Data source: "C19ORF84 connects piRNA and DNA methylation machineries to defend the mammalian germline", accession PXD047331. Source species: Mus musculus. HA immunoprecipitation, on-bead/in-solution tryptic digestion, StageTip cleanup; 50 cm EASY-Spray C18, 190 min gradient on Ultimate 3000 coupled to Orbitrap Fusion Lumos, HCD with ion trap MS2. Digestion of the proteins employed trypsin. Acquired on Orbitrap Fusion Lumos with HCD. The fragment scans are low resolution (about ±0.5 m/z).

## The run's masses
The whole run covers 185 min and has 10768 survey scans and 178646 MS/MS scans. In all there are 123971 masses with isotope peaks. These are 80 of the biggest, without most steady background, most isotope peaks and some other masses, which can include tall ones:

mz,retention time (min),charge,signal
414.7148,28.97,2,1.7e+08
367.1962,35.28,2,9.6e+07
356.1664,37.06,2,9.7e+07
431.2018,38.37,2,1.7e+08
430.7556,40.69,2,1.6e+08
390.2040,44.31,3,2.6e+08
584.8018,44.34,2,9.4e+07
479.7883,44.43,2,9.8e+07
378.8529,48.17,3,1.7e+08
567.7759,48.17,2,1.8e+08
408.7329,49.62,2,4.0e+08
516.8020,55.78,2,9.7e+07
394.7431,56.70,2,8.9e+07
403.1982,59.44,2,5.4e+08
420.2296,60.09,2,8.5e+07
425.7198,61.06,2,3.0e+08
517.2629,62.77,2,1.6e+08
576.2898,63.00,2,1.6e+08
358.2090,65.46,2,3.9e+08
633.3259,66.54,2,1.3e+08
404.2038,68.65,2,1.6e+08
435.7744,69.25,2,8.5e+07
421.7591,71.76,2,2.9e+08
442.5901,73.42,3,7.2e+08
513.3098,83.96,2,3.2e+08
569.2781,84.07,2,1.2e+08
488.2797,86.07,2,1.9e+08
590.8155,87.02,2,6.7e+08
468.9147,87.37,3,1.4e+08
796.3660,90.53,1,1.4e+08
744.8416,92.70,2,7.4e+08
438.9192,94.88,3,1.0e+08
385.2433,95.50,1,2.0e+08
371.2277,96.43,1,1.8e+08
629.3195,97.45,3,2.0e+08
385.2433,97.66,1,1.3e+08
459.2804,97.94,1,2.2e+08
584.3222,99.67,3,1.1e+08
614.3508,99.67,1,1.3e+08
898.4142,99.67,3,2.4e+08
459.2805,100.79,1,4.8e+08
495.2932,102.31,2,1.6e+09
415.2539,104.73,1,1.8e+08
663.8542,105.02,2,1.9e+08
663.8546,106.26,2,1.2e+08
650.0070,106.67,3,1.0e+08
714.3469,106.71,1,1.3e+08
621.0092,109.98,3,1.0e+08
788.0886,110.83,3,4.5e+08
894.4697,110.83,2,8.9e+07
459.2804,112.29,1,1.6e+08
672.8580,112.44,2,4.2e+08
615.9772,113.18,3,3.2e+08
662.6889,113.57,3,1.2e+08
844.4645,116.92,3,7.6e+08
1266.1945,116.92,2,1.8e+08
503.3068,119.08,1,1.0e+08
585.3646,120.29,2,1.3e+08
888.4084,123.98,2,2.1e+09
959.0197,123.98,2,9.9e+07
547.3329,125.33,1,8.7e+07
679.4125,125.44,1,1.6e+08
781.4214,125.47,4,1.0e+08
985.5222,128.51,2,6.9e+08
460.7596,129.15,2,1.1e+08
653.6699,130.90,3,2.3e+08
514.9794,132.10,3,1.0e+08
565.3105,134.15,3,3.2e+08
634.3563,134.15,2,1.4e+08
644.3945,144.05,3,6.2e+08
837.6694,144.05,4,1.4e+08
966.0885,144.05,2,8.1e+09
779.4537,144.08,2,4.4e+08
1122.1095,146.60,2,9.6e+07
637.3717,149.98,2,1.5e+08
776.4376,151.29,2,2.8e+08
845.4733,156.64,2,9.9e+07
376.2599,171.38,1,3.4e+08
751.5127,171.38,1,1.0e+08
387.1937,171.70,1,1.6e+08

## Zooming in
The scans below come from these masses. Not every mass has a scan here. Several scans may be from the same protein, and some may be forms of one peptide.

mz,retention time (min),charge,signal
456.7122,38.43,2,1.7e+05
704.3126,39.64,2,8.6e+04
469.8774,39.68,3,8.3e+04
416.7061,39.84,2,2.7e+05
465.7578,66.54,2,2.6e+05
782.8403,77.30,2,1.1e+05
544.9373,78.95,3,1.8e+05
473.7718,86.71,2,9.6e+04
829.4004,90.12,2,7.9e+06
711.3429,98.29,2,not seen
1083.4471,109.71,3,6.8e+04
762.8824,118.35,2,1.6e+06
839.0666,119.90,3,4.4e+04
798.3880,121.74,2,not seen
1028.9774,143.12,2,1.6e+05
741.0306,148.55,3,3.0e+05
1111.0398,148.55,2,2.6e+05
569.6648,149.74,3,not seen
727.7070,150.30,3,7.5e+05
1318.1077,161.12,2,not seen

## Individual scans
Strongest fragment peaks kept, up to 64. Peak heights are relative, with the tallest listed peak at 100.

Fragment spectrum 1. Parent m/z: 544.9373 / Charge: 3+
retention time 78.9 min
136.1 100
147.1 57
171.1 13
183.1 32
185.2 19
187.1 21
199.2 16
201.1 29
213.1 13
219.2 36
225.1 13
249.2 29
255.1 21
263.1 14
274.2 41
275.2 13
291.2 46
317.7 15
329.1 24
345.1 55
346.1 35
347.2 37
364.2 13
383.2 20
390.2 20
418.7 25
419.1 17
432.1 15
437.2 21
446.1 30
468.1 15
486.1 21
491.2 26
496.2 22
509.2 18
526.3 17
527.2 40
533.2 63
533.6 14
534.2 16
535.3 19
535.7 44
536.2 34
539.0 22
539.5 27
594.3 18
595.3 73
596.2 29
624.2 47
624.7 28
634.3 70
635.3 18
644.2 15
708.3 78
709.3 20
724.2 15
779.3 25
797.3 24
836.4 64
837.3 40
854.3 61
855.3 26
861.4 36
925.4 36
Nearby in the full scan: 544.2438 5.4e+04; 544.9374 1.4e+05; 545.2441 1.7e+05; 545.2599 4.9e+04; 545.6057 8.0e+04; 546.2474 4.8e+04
Candidates:
  SHDGVVIAGYTSGDVR: 0.99
From: F-box/WD repeat-containing protein 8 (Fbxw8, Q8BIA4)
Ions assigned:
mz,ion
136.1,imm Y
199.2,b4²⁺
225.1,b2
274.2,y2
317.7,y6²⁺
390.2,b8²⁺
418.7,b9²⁺ or y8-H2O²⁺
446.1,y4
491.2,b10-H2O²⁺
496.2,b5
533.2,y5
539.0,prec-H2O³⁺
594.3,b12²⁺
595.3,b6
596.2,b6 iso1
634.3,y6
635.3,y6 iso1
708.3,b7
709.3,b7 iso1
779.3,b8 or y7-H2O
797.3,y7
836.4,b9
837.3,b9 iso1
854.3,y8
855.3,y8 iso1
925.4,y9

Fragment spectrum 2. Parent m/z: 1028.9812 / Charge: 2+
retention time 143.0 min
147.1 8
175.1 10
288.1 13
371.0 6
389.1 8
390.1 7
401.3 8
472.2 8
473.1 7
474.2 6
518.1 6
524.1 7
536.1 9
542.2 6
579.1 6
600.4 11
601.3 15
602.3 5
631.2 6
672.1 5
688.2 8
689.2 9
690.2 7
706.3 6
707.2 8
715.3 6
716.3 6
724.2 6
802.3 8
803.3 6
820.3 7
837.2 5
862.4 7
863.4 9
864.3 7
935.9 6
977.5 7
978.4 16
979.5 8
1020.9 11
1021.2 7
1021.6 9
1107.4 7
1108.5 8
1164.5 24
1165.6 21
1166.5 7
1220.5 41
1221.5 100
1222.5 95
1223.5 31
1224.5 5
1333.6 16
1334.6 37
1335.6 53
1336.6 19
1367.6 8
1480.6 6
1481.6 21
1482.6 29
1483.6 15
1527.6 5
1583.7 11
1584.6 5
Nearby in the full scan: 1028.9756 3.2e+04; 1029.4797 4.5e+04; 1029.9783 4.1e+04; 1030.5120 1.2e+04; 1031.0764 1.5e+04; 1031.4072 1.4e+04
Candidates:
  STN[Deamidated]GDTFLGGEDFDQALLR: 0.70
  STNGDTFLGGEDFDQ[Deamidated]ALLR: 0.20
The site of the modification is ambiguous.
From: Stress-70 protein, mitochondrial (Hspa9, P38647)
Ions assigned (top candidate):
mz,ion
175.1,y1
288.1,y2
401.3,y3
472.2,y4
600.4,y5
706.3,b7-H2O
707.2,b7-NH3
715.3,y6
724.2,b7
820.3,b8-NH3
837.2,b8
862.4,y7
977.5,y8
1020.9,prec-NH3²⁺
1220.5,y11
1333.6,y12
1480.6,y13

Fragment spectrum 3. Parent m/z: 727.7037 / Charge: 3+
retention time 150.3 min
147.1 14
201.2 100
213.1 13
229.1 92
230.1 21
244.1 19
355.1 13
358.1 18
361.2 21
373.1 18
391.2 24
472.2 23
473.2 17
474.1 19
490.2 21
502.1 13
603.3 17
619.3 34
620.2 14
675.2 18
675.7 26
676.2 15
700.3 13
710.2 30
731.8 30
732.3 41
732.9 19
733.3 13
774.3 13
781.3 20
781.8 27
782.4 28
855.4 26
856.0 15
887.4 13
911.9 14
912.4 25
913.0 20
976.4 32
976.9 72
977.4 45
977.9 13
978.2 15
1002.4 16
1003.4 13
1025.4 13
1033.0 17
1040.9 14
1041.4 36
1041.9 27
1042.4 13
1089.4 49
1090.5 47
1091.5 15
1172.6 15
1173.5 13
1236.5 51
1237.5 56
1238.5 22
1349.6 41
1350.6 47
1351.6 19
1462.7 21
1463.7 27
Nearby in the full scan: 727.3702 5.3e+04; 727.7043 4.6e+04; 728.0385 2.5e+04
Candidates:
  VEENFVILFSDLTM[Oxidation]HELK via the M+1 peak: 0.90
From: Transcription elongation factor SPT5 (Supt5h, O55201)
Ions assigned:
mz,ion
147.1,y1
201.2,a2
229.1,b2
358.1,b3
472.2,b4
619.3,b5
620.2,b5 iso1
675.7,y11²⁺
700.3,b6-H2O
732.3,y12²⁺
774.3,y6
781.8,y13²⁺
855.4,y14²⁺
887.4,y7
912.4,y15²⁺
976.9,y16²⁺
1002.4,y8
1003.4,y8 iso1
1041.4,y17²⁺
1089.4,y9
1236.5,y10
1349.6,y11
1462.7,y12

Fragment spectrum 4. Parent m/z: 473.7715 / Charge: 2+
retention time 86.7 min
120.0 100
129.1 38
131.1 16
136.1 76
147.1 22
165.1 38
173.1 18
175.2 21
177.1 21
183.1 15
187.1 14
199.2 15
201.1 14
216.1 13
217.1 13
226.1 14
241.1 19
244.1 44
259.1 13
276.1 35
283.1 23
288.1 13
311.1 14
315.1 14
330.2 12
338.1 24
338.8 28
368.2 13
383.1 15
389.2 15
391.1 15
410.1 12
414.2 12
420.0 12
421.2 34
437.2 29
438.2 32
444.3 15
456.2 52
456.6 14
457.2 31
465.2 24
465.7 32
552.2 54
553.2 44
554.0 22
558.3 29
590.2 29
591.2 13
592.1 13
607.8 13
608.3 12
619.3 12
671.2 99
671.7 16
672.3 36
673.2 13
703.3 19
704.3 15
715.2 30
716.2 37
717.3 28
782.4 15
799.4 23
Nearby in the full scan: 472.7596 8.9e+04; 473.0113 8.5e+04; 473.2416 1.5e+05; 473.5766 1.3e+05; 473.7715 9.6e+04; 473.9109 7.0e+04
Candidates:
  FQLNSLPK: 0.99
From: Pleckstrin homology domain-containing family J member 1 (Plekhj1, Q9D240)
Ions assigned:
mz,ion
129.1,y1-H2O
147.1,y1
226.1,y2-H2O
244.1,y2
259.1,b2-NH3
276.1,b2
389.2,b3
444.3,y4
465.7,prec-NH3²⁺
558.3,y5
590.2,b5
591.2,b5 iso1
671.2,y6
703.3,b6
782.4,b7-H2O or y7-NH3
799.4,y7

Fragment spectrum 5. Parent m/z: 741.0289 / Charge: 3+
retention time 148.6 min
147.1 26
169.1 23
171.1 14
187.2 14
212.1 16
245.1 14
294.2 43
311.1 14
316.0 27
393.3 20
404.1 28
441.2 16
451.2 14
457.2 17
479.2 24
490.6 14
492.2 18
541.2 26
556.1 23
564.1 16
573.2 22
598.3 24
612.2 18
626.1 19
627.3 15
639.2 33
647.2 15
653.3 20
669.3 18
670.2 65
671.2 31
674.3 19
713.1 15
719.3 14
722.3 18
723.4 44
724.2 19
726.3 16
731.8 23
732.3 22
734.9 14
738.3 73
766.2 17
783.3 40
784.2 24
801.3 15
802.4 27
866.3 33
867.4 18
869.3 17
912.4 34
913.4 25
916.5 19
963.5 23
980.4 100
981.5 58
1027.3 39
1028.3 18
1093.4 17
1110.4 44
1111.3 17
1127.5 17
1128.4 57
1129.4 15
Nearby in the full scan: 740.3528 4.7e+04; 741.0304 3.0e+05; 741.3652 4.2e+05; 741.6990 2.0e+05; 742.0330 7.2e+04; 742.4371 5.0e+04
Candidates:
  NPEEAELEDTLNQVM[Oxidation]VVFK: 0.98
From: Cullin-1 (Cul1, Q9WTX6)
Ions assigned:
mz,ion
147.1,y1
212.1,b2
294.2,y2
393.3,y3
492.2,y4
541.2,b5
598.3,y10²⁺
612.2,b11-H2O²⁺
639.2,y5
669.3,b12-H2O²⁺
670.2,b6
671.2,b6 iso1
738.3,y6
783.3,b7
784.2,b7 iso1
866.3,y7
867.4,y7 iso1
912.4,b8
913.4,b8 iso1
963.5,y8-NH3
980.4,y8
981.5,y8 iso1
1027.3,b9
1028.3,b9 iso1
1093.4,y9
1110.4,b10-H2O
1111.3,b10-H2O iso1
1128.4,b10
1129.4,b10 iso1

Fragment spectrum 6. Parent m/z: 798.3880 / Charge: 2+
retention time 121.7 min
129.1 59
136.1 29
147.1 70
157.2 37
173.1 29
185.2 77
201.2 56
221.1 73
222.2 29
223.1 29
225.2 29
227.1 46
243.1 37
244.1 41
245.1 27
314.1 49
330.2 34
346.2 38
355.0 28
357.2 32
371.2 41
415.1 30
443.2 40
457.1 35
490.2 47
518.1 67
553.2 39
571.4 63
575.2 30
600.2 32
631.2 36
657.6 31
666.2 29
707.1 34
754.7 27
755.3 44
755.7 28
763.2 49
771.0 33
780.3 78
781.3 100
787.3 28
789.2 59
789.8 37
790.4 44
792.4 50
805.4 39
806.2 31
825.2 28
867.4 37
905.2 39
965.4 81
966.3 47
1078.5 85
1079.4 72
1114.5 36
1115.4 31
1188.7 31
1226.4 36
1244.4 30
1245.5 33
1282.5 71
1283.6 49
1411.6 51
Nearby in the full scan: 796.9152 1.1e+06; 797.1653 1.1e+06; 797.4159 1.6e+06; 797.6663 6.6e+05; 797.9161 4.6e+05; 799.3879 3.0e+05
Candidates:
  SPEGFLC[Carbamidomethyl]SSIEELK: 0.99
From: PAN2-PAN3 deadenylation complex catalytic subunit Pan2 (Pan2, Q8BGF7)
Ions assigned:
mz,ion
129.1,y1-H2O
147.1,y1
157.2,a2
185.2,b2
314.1,b3
371.2,b4
518.1,y4 or b5
631.2,b6 or y5
754.7,y13²⁺
787.3,y7-H2O
789.2,prec-H2O²⁺
805.4,y7
965.4,y8
966.3,y8 iso1
1078.5,y9
1079.4,y9 iso1
1282.5,y11
1283.6,y11 iso1
1411.6,y12

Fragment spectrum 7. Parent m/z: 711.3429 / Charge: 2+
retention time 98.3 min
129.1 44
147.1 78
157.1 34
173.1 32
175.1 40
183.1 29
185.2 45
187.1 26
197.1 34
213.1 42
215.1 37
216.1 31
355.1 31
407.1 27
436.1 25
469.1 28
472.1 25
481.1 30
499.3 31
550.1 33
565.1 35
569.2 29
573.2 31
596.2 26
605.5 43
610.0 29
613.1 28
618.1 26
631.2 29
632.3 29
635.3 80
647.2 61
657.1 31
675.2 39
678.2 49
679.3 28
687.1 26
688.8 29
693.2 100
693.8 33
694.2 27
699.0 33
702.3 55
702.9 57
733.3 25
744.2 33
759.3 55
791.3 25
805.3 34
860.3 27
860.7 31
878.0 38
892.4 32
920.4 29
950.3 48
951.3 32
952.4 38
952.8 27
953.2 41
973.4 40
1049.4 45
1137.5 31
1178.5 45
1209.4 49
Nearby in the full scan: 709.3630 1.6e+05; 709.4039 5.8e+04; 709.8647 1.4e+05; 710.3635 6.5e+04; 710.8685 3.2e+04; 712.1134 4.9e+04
Candidates:
  VLC[Carbamidomethyl]EELLETC[Carbamidomethyl]R: 0.99
From: Zinc finger FYVE domain-containing protein 26 (Zfyve26, Q5DU37)
Ions assigned:
mz,ion
175.1,y1
185.2,a2
213.1,b2
355.1,b3-H2O
436.1,y3
565.1,y4
596.2,y9-H2O²⁺
613.1,b5-H2O
631.2,b5
678.2,y5
679.3,y5 iso1
702.3,prec-H2O²⁺
791.3,y6
920.4,y7
1049.4,y8
1209.4,y9

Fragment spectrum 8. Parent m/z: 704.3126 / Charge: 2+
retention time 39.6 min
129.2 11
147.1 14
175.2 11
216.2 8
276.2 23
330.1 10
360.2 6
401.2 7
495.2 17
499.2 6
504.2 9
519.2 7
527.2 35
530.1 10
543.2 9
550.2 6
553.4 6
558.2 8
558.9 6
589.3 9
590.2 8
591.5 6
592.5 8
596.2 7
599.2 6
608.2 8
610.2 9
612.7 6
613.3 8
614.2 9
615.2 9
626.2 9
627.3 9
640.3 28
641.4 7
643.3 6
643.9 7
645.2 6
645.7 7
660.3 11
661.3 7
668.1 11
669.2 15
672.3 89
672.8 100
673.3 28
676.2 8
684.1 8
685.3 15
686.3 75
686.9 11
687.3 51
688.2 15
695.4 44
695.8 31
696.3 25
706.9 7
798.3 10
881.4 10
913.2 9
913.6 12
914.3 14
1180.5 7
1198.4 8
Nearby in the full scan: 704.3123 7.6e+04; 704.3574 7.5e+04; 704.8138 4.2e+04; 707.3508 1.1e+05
Candidates:
  RAPSDVGDDM[Oxidation]SNK: 0.99
From: Syndecan-4 (Sdc4, O35988)
Ions assigned:
mz,ion
129.2,a1 or y1-H2O
147.1,y1
330.1,y3-H2O
495.2,y4
499.2,a5
527.2,b5
610.2,y5
626.2,b6 or y12²⁺
695.4,prec-H2O²⁺
798.3,b8
881.4,y8
1180.5,y11

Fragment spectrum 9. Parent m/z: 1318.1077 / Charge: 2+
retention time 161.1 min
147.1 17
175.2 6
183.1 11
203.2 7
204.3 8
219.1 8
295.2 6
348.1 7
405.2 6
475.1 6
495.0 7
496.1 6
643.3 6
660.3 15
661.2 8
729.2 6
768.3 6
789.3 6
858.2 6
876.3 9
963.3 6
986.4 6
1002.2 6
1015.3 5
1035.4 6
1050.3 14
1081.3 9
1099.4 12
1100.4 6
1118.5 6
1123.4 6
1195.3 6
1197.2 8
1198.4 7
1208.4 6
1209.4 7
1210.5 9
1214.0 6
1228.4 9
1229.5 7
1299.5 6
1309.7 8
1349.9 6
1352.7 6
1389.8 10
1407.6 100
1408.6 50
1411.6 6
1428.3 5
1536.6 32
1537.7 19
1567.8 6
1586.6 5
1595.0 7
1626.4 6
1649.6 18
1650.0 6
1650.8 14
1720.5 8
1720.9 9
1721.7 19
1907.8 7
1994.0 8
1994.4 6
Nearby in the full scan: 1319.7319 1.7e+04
Candidates:
  M[Oxidation]AEFFSWALEPIFSSSEPTSEAR: 0.99
From: Ubiquitin-associated domain-containing protein 2 (Ubac2, Q8R1K1)
Ions assigned:
mz,ion
175.2,y1
219.1,b2
348.1,b3
495.0,b4
643.3,y6-NH3
660.3,y6
661.2,y6 iso1
729.2,b6
789.3,y7
858.2,y8-H2O
876.3,y8
963.3,y9
986.4,b8
1050.3,y10
1081.3,b9-H2O
1099.4,b9
1100.4,b9 iso1
1210.5,b10-H2O
1228.4,b10
1229.5,b10 iso1
1407.6,y13
1408.6,y13 iso1
1536.6,y14
1537.7,y14 iso1
1567.8,b13-H2O
1649.6,y15
1720.9,y16
1994.0,y18

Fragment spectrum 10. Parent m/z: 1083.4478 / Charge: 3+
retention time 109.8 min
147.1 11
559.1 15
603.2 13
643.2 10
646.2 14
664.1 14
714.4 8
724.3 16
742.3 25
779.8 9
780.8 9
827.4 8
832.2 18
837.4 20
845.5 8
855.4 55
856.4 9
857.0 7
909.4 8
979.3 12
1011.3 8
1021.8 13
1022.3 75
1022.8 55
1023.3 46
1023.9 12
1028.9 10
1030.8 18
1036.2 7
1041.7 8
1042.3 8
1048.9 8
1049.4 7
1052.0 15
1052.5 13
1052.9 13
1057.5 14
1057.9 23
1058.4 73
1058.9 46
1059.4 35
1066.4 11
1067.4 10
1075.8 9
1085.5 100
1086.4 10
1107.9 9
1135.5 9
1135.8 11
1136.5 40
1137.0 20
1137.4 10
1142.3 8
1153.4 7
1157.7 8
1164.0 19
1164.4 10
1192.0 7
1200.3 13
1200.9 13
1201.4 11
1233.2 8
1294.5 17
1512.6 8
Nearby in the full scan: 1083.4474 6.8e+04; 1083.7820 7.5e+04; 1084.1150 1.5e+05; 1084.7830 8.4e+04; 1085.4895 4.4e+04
Candidates: no peptide assigned

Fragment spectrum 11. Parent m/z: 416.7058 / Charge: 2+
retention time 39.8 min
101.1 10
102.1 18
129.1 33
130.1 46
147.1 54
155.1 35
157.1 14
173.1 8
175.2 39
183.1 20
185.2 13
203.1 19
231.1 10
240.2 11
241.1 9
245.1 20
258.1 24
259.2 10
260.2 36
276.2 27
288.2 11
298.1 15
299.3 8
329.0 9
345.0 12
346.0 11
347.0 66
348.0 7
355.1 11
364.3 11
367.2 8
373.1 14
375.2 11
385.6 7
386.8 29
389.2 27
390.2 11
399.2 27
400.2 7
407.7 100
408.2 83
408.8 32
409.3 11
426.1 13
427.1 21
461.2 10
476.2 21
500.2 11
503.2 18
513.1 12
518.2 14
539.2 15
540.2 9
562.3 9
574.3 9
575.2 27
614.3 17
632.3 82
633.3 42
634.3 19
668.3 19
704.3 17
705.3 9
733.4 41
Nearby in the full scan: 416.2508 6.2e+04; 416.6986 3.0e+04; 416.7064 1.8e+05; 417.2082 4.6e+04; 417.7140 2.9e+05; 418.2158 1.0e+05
Candidates:
  QADEIEK: 0.90
Ions assigned:
mz,ion
101.1,a1
129.1,y1-H2O
147.1,y1
183.1,b2-NH3
258.1,y2-H2O
276.2,y2
298.1,b3-NH3
389.2,y3
407.7,prec-H2O²⁺
426.1,b4-H2O
427.1,b4-NH3
518.2,y4
539.2,b5-H2O
633.3,y5
634.3,y5 iso1
668.3,b6-H2O
704.3,y6
705.3,y6 iso1

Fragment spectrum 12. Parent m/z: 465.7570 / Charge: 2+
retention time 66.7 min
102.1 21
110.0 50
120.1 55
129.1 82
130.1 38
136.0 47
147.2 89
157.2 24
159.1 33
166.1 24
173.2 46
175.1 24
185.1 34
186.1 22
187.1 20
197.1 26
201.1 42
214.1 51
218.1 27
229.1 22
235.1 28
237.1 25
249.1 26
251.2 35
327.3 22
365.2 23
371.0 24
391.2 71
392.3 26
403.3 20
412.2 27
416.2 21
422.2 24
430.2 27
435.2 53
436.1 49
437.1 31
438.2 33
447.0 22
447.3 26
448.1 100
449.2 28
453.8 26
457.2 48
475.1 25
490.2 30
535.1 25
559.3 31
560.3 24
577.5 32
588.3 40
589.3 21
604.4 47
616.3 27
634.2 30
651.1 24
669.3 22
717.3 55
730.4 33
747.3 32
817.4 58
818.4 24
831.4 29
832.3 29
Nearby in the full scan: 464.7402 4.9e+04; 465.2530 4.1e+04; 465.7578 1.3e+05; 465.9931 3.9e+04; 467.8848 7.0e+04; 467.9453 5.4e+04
Candidates:
  VNINVPM[Oxidation]K: 0.95
From: Cullin-1 (Cul1, Q9WTX6)
Ions assigned:
mz,ion
129.1,y1-H2O
147.2,y1
197.1,b2-NH3
214.1,b2
327.3,b3
391.2,y3
392.3,y3 iso1
416.2,y7²⁺
490.2,y4
604.4,y5
717.3,y6
831.4,y7

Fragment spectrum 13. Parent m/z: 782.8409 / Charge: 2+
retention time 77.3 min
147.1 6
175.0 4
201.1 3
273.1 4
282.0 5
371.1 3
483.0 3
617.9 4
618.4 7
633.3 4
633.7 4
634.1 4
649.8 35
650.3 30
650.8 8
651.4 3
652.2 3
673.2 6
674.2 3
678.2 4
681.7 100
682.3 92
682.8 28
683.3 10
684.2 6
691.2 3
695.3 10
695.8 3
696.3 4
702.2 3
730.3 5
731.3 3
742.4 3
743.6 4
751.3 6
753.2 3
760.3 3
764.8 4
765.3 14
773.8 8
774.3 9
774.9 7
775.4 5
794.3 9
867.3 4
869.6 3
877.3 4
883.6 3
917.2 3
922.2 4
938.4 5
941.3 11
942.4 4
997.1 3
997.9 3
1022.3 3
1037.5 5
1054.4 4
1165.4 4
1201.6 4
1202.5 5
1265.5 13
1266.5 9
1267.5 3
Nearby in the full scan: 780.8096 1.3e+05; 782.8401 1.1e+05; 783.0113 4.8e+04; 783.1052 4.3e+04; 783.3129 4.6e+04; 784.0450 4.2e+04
Candidates:
  DSPPNLM[Oxidation]VSGNM[Oxidation]DR: 0.99
From: F-box/WD repeat-containing protein 8 (Fbxw8, Q8BIA4)
Ions assigned:
mz,ion
273.1,y2-NH3
282.0,b3-H2O
633.3,y11²⁺
678.2,y6-NH3
681.7,y12²⁺
695.3,y6
753.2,b7-H2O
773.8,prec-H2O²⁺
794.3,y7
941.3,y8
942.4,y8 iso1
1037.5,y9-NH3
1054.4,y9
1265.5,y11
1266.5,y11 iso1

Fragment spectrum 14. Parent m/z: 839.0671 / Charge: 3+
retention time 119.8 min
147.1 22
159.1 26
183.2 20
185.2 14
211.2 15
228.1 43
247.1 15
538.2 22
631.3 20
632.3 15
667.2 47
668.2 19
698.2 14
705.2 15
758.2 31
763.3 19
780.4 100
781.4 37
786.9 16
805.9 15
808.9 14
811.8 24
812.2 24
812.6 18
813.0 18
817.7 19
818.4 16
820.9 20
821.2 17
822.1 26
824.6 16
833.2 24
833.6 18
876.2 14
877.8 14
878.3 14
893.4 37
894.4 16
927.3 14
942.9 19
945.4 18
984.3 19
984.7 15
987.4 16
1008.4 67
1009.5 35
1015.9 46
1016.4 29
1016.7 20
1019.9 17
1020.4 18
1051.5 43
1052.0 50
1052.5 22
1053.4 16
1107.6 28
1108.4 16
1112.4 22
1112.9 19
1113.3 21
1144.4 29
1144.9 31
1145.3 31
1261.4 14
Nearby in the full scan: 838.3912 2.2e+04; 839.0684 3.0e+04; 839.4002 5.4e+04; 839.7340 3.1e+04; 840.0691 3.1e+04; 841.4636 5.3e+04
Candidates:
  INWAM[Oxidation]EDKQEM[Oxidation]VDIIETVYR: 0.99
From: Thioredoxin-like protein 4A (Txnl4a, P83877)
Ions assigned:
mz,ion
159.1,imm W
228.1,b2
538.2,y4
631.3,b10²⁺
667.2,y5
668.2,y5 iso1
705.2,b11²⁺
763.3,y6-NH3 or y18³⁺
780.4,y6
781.4,y6 iso1
811.8,b13²⁺
820.9,y13²⁺
833.2,prec-H2O³⁺
876.2,b7
877.8,y14²⁺
893.4,y7
894.4,y7 iso1
942.9,y15²⁺
1008.4,y8
1009.5,y8 iso1
1015.9,y16²⁺
1052.0,y17²⁺
1107.6,y9
1108.4,y9 iso1
1144.9,y18²⁺
1261.4,b10

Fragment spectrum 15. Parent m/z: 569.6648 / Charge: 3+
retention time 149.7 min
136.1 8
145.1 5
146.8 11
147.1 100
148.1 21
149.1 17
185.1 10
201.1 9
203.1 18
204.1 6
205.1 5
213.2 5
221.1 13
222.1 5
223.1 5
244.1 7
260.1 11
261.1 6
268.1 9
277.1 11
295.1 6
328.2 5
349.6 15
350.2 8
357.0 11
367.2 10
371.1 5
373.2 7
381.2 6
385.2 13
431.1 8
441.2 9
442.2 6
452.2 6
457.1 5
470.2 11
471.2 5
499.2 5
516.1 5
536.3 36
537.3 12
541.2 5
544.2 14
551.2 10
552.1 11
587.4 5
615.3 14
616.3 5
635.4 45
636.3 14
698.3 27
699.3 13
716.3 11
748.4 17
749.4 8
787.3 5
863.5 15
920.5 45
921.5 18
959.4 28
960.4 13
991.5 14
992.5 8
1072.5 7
Candidates:
  YPVAIATAGDLVYLLK: 0.99
From: F-box/WD repeat-containing protein 8 (Fbxw8, Q8BIA4)
Ions assigned:
mz,ion
147.1,y1
260.1,y2
373.2,y3
385.2,b8-H2O²⁺
431.1,b4
536.3,y4
537.3,y4 iso1
544.2,b5
615.3,b6
616.3,b6 iso1
635.4,y5
636.3,y5 iso1
698.3,b7-H2O
699.3,b7-H2O iso1
716.3,b7
748.4,y6
749.4,y6 iso1
787.3,b8
863.5,y7
920.5,y8
921.5,y8 iso1
959.4,b10
960.4,b10 iso1
991.5,y9
992.5,y9 iso1
1072.5,b11

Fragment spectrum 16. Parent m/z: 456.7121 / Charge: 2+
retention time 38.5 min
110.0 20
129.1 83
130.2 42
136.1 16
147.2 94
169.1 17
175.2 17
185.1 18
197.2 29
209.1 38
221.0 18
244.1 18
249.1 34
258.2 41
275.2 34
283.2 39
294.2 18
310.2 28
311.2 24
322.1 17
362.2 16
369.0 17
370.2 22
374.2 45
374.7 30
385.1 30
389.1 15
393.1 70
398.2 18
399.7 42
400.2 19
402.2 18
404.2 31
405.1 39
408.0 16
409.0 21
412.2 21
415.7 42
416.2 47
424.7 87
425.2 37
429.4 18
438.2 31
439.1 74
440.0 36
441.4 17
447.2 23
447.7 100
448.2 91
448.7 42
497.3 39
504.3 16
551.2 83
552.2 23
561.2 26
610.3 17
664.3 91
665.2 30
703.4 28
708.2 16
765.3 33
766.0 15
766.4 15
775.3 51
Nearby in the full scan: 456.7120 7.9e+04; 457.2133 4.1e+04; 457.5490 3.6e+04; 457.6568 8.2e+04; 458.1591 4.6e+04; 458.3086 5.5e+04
Candidates:
  M[Oxidation]TIM[Oxidation]EQK: 0.99
From: ATP-binding cassette sub-family D member 3 (Abcd3, P55096)
Ions assigned:
mz,ion
129.1,y1-H2O
147.2,y1
221.0,a2
249.1,b2
275.2,y2
362.2,b3
404.2,y3
447.7,prec-H2O²⁺
551.2,y4
552.2,y4 iso1
610.3,a5
664.3,y5
665.2,y5 iso1
765.3,y6

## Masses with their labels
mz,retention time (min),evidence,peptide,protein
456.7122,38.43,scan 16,M[Oxidation]TIM[Oxidation]EQK,Abcd3
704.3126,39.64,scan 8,RAPSDVGDDM[Oxidation]SNK,Sdc4
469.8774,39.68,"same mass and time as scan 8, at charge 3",RAPSDVGDDM[Oxidation]SNK,Sdc4
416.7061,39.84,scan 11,QADEIEK,-
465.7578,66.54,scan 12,VNINVPM[Oxidation]K,Cul1
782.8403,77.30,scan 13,DSPPNLM[Oxidation]VSGNM[Oxidation]DR,Fbxw8
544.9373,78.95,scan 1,SHDGVVIAGYTSGDVR,Fbxw8
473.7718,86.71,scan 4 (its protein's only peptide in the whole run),FQLNSLPK,Plekhj1 (rests on one peptide)
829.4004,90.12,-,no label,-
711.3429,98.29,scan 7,VLC[Carbamidomethyl]EELLETC[Carbamidomethyl]R,Zfyve26
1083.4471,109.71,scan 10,no label,-
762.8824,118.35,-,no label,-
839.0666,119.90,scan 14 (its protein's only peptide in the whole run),INWAM[Oxidation]EDKQEM[Oxidation]VDIIETVYR,Txnl4a (rests on one peptide)
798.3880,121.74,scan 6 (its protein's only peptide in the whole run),SPEGFLC[Carbamidomethyl]SSIEELK,Pan2 (rests on one peptide)
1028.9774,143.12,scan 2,STN[Deamidated]GDTFLGGEDFDQALLR (site uncertain),Hspa9
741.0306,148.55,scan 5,NPEEAELEDTLNQVM[Oxidation]VVFK,Cul1
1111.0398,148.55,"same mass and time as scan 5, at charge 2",NPEEAELEDTLNQVM[Oxidation]VVFK,Cul1
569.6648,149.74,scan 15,YPVAIATAGDLVYLLK,Fbxw8
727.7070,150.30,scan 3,VEENFVILFSDLTM[Oxidation]HELK via the M+1 peak,Supt5h
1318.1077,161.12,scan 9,M[Oxidation]AEFFSWALEPIFSSSEPTSEAR,Ubac2

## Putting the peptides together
- Scans 1, 13 and 15: 3 peptides of F-box/WD repeat-containing protein 8 (Fbxw8, Q8BIA4). These scans cover residues 218-233, 357-372 and 442-455 of its 598 residues.
- Scans 5 and 12: 2 peptides of Cullin-1 (Cul1, Q9WTX6). These scans cover residues 436-454 and 682-689 of its 776 residues.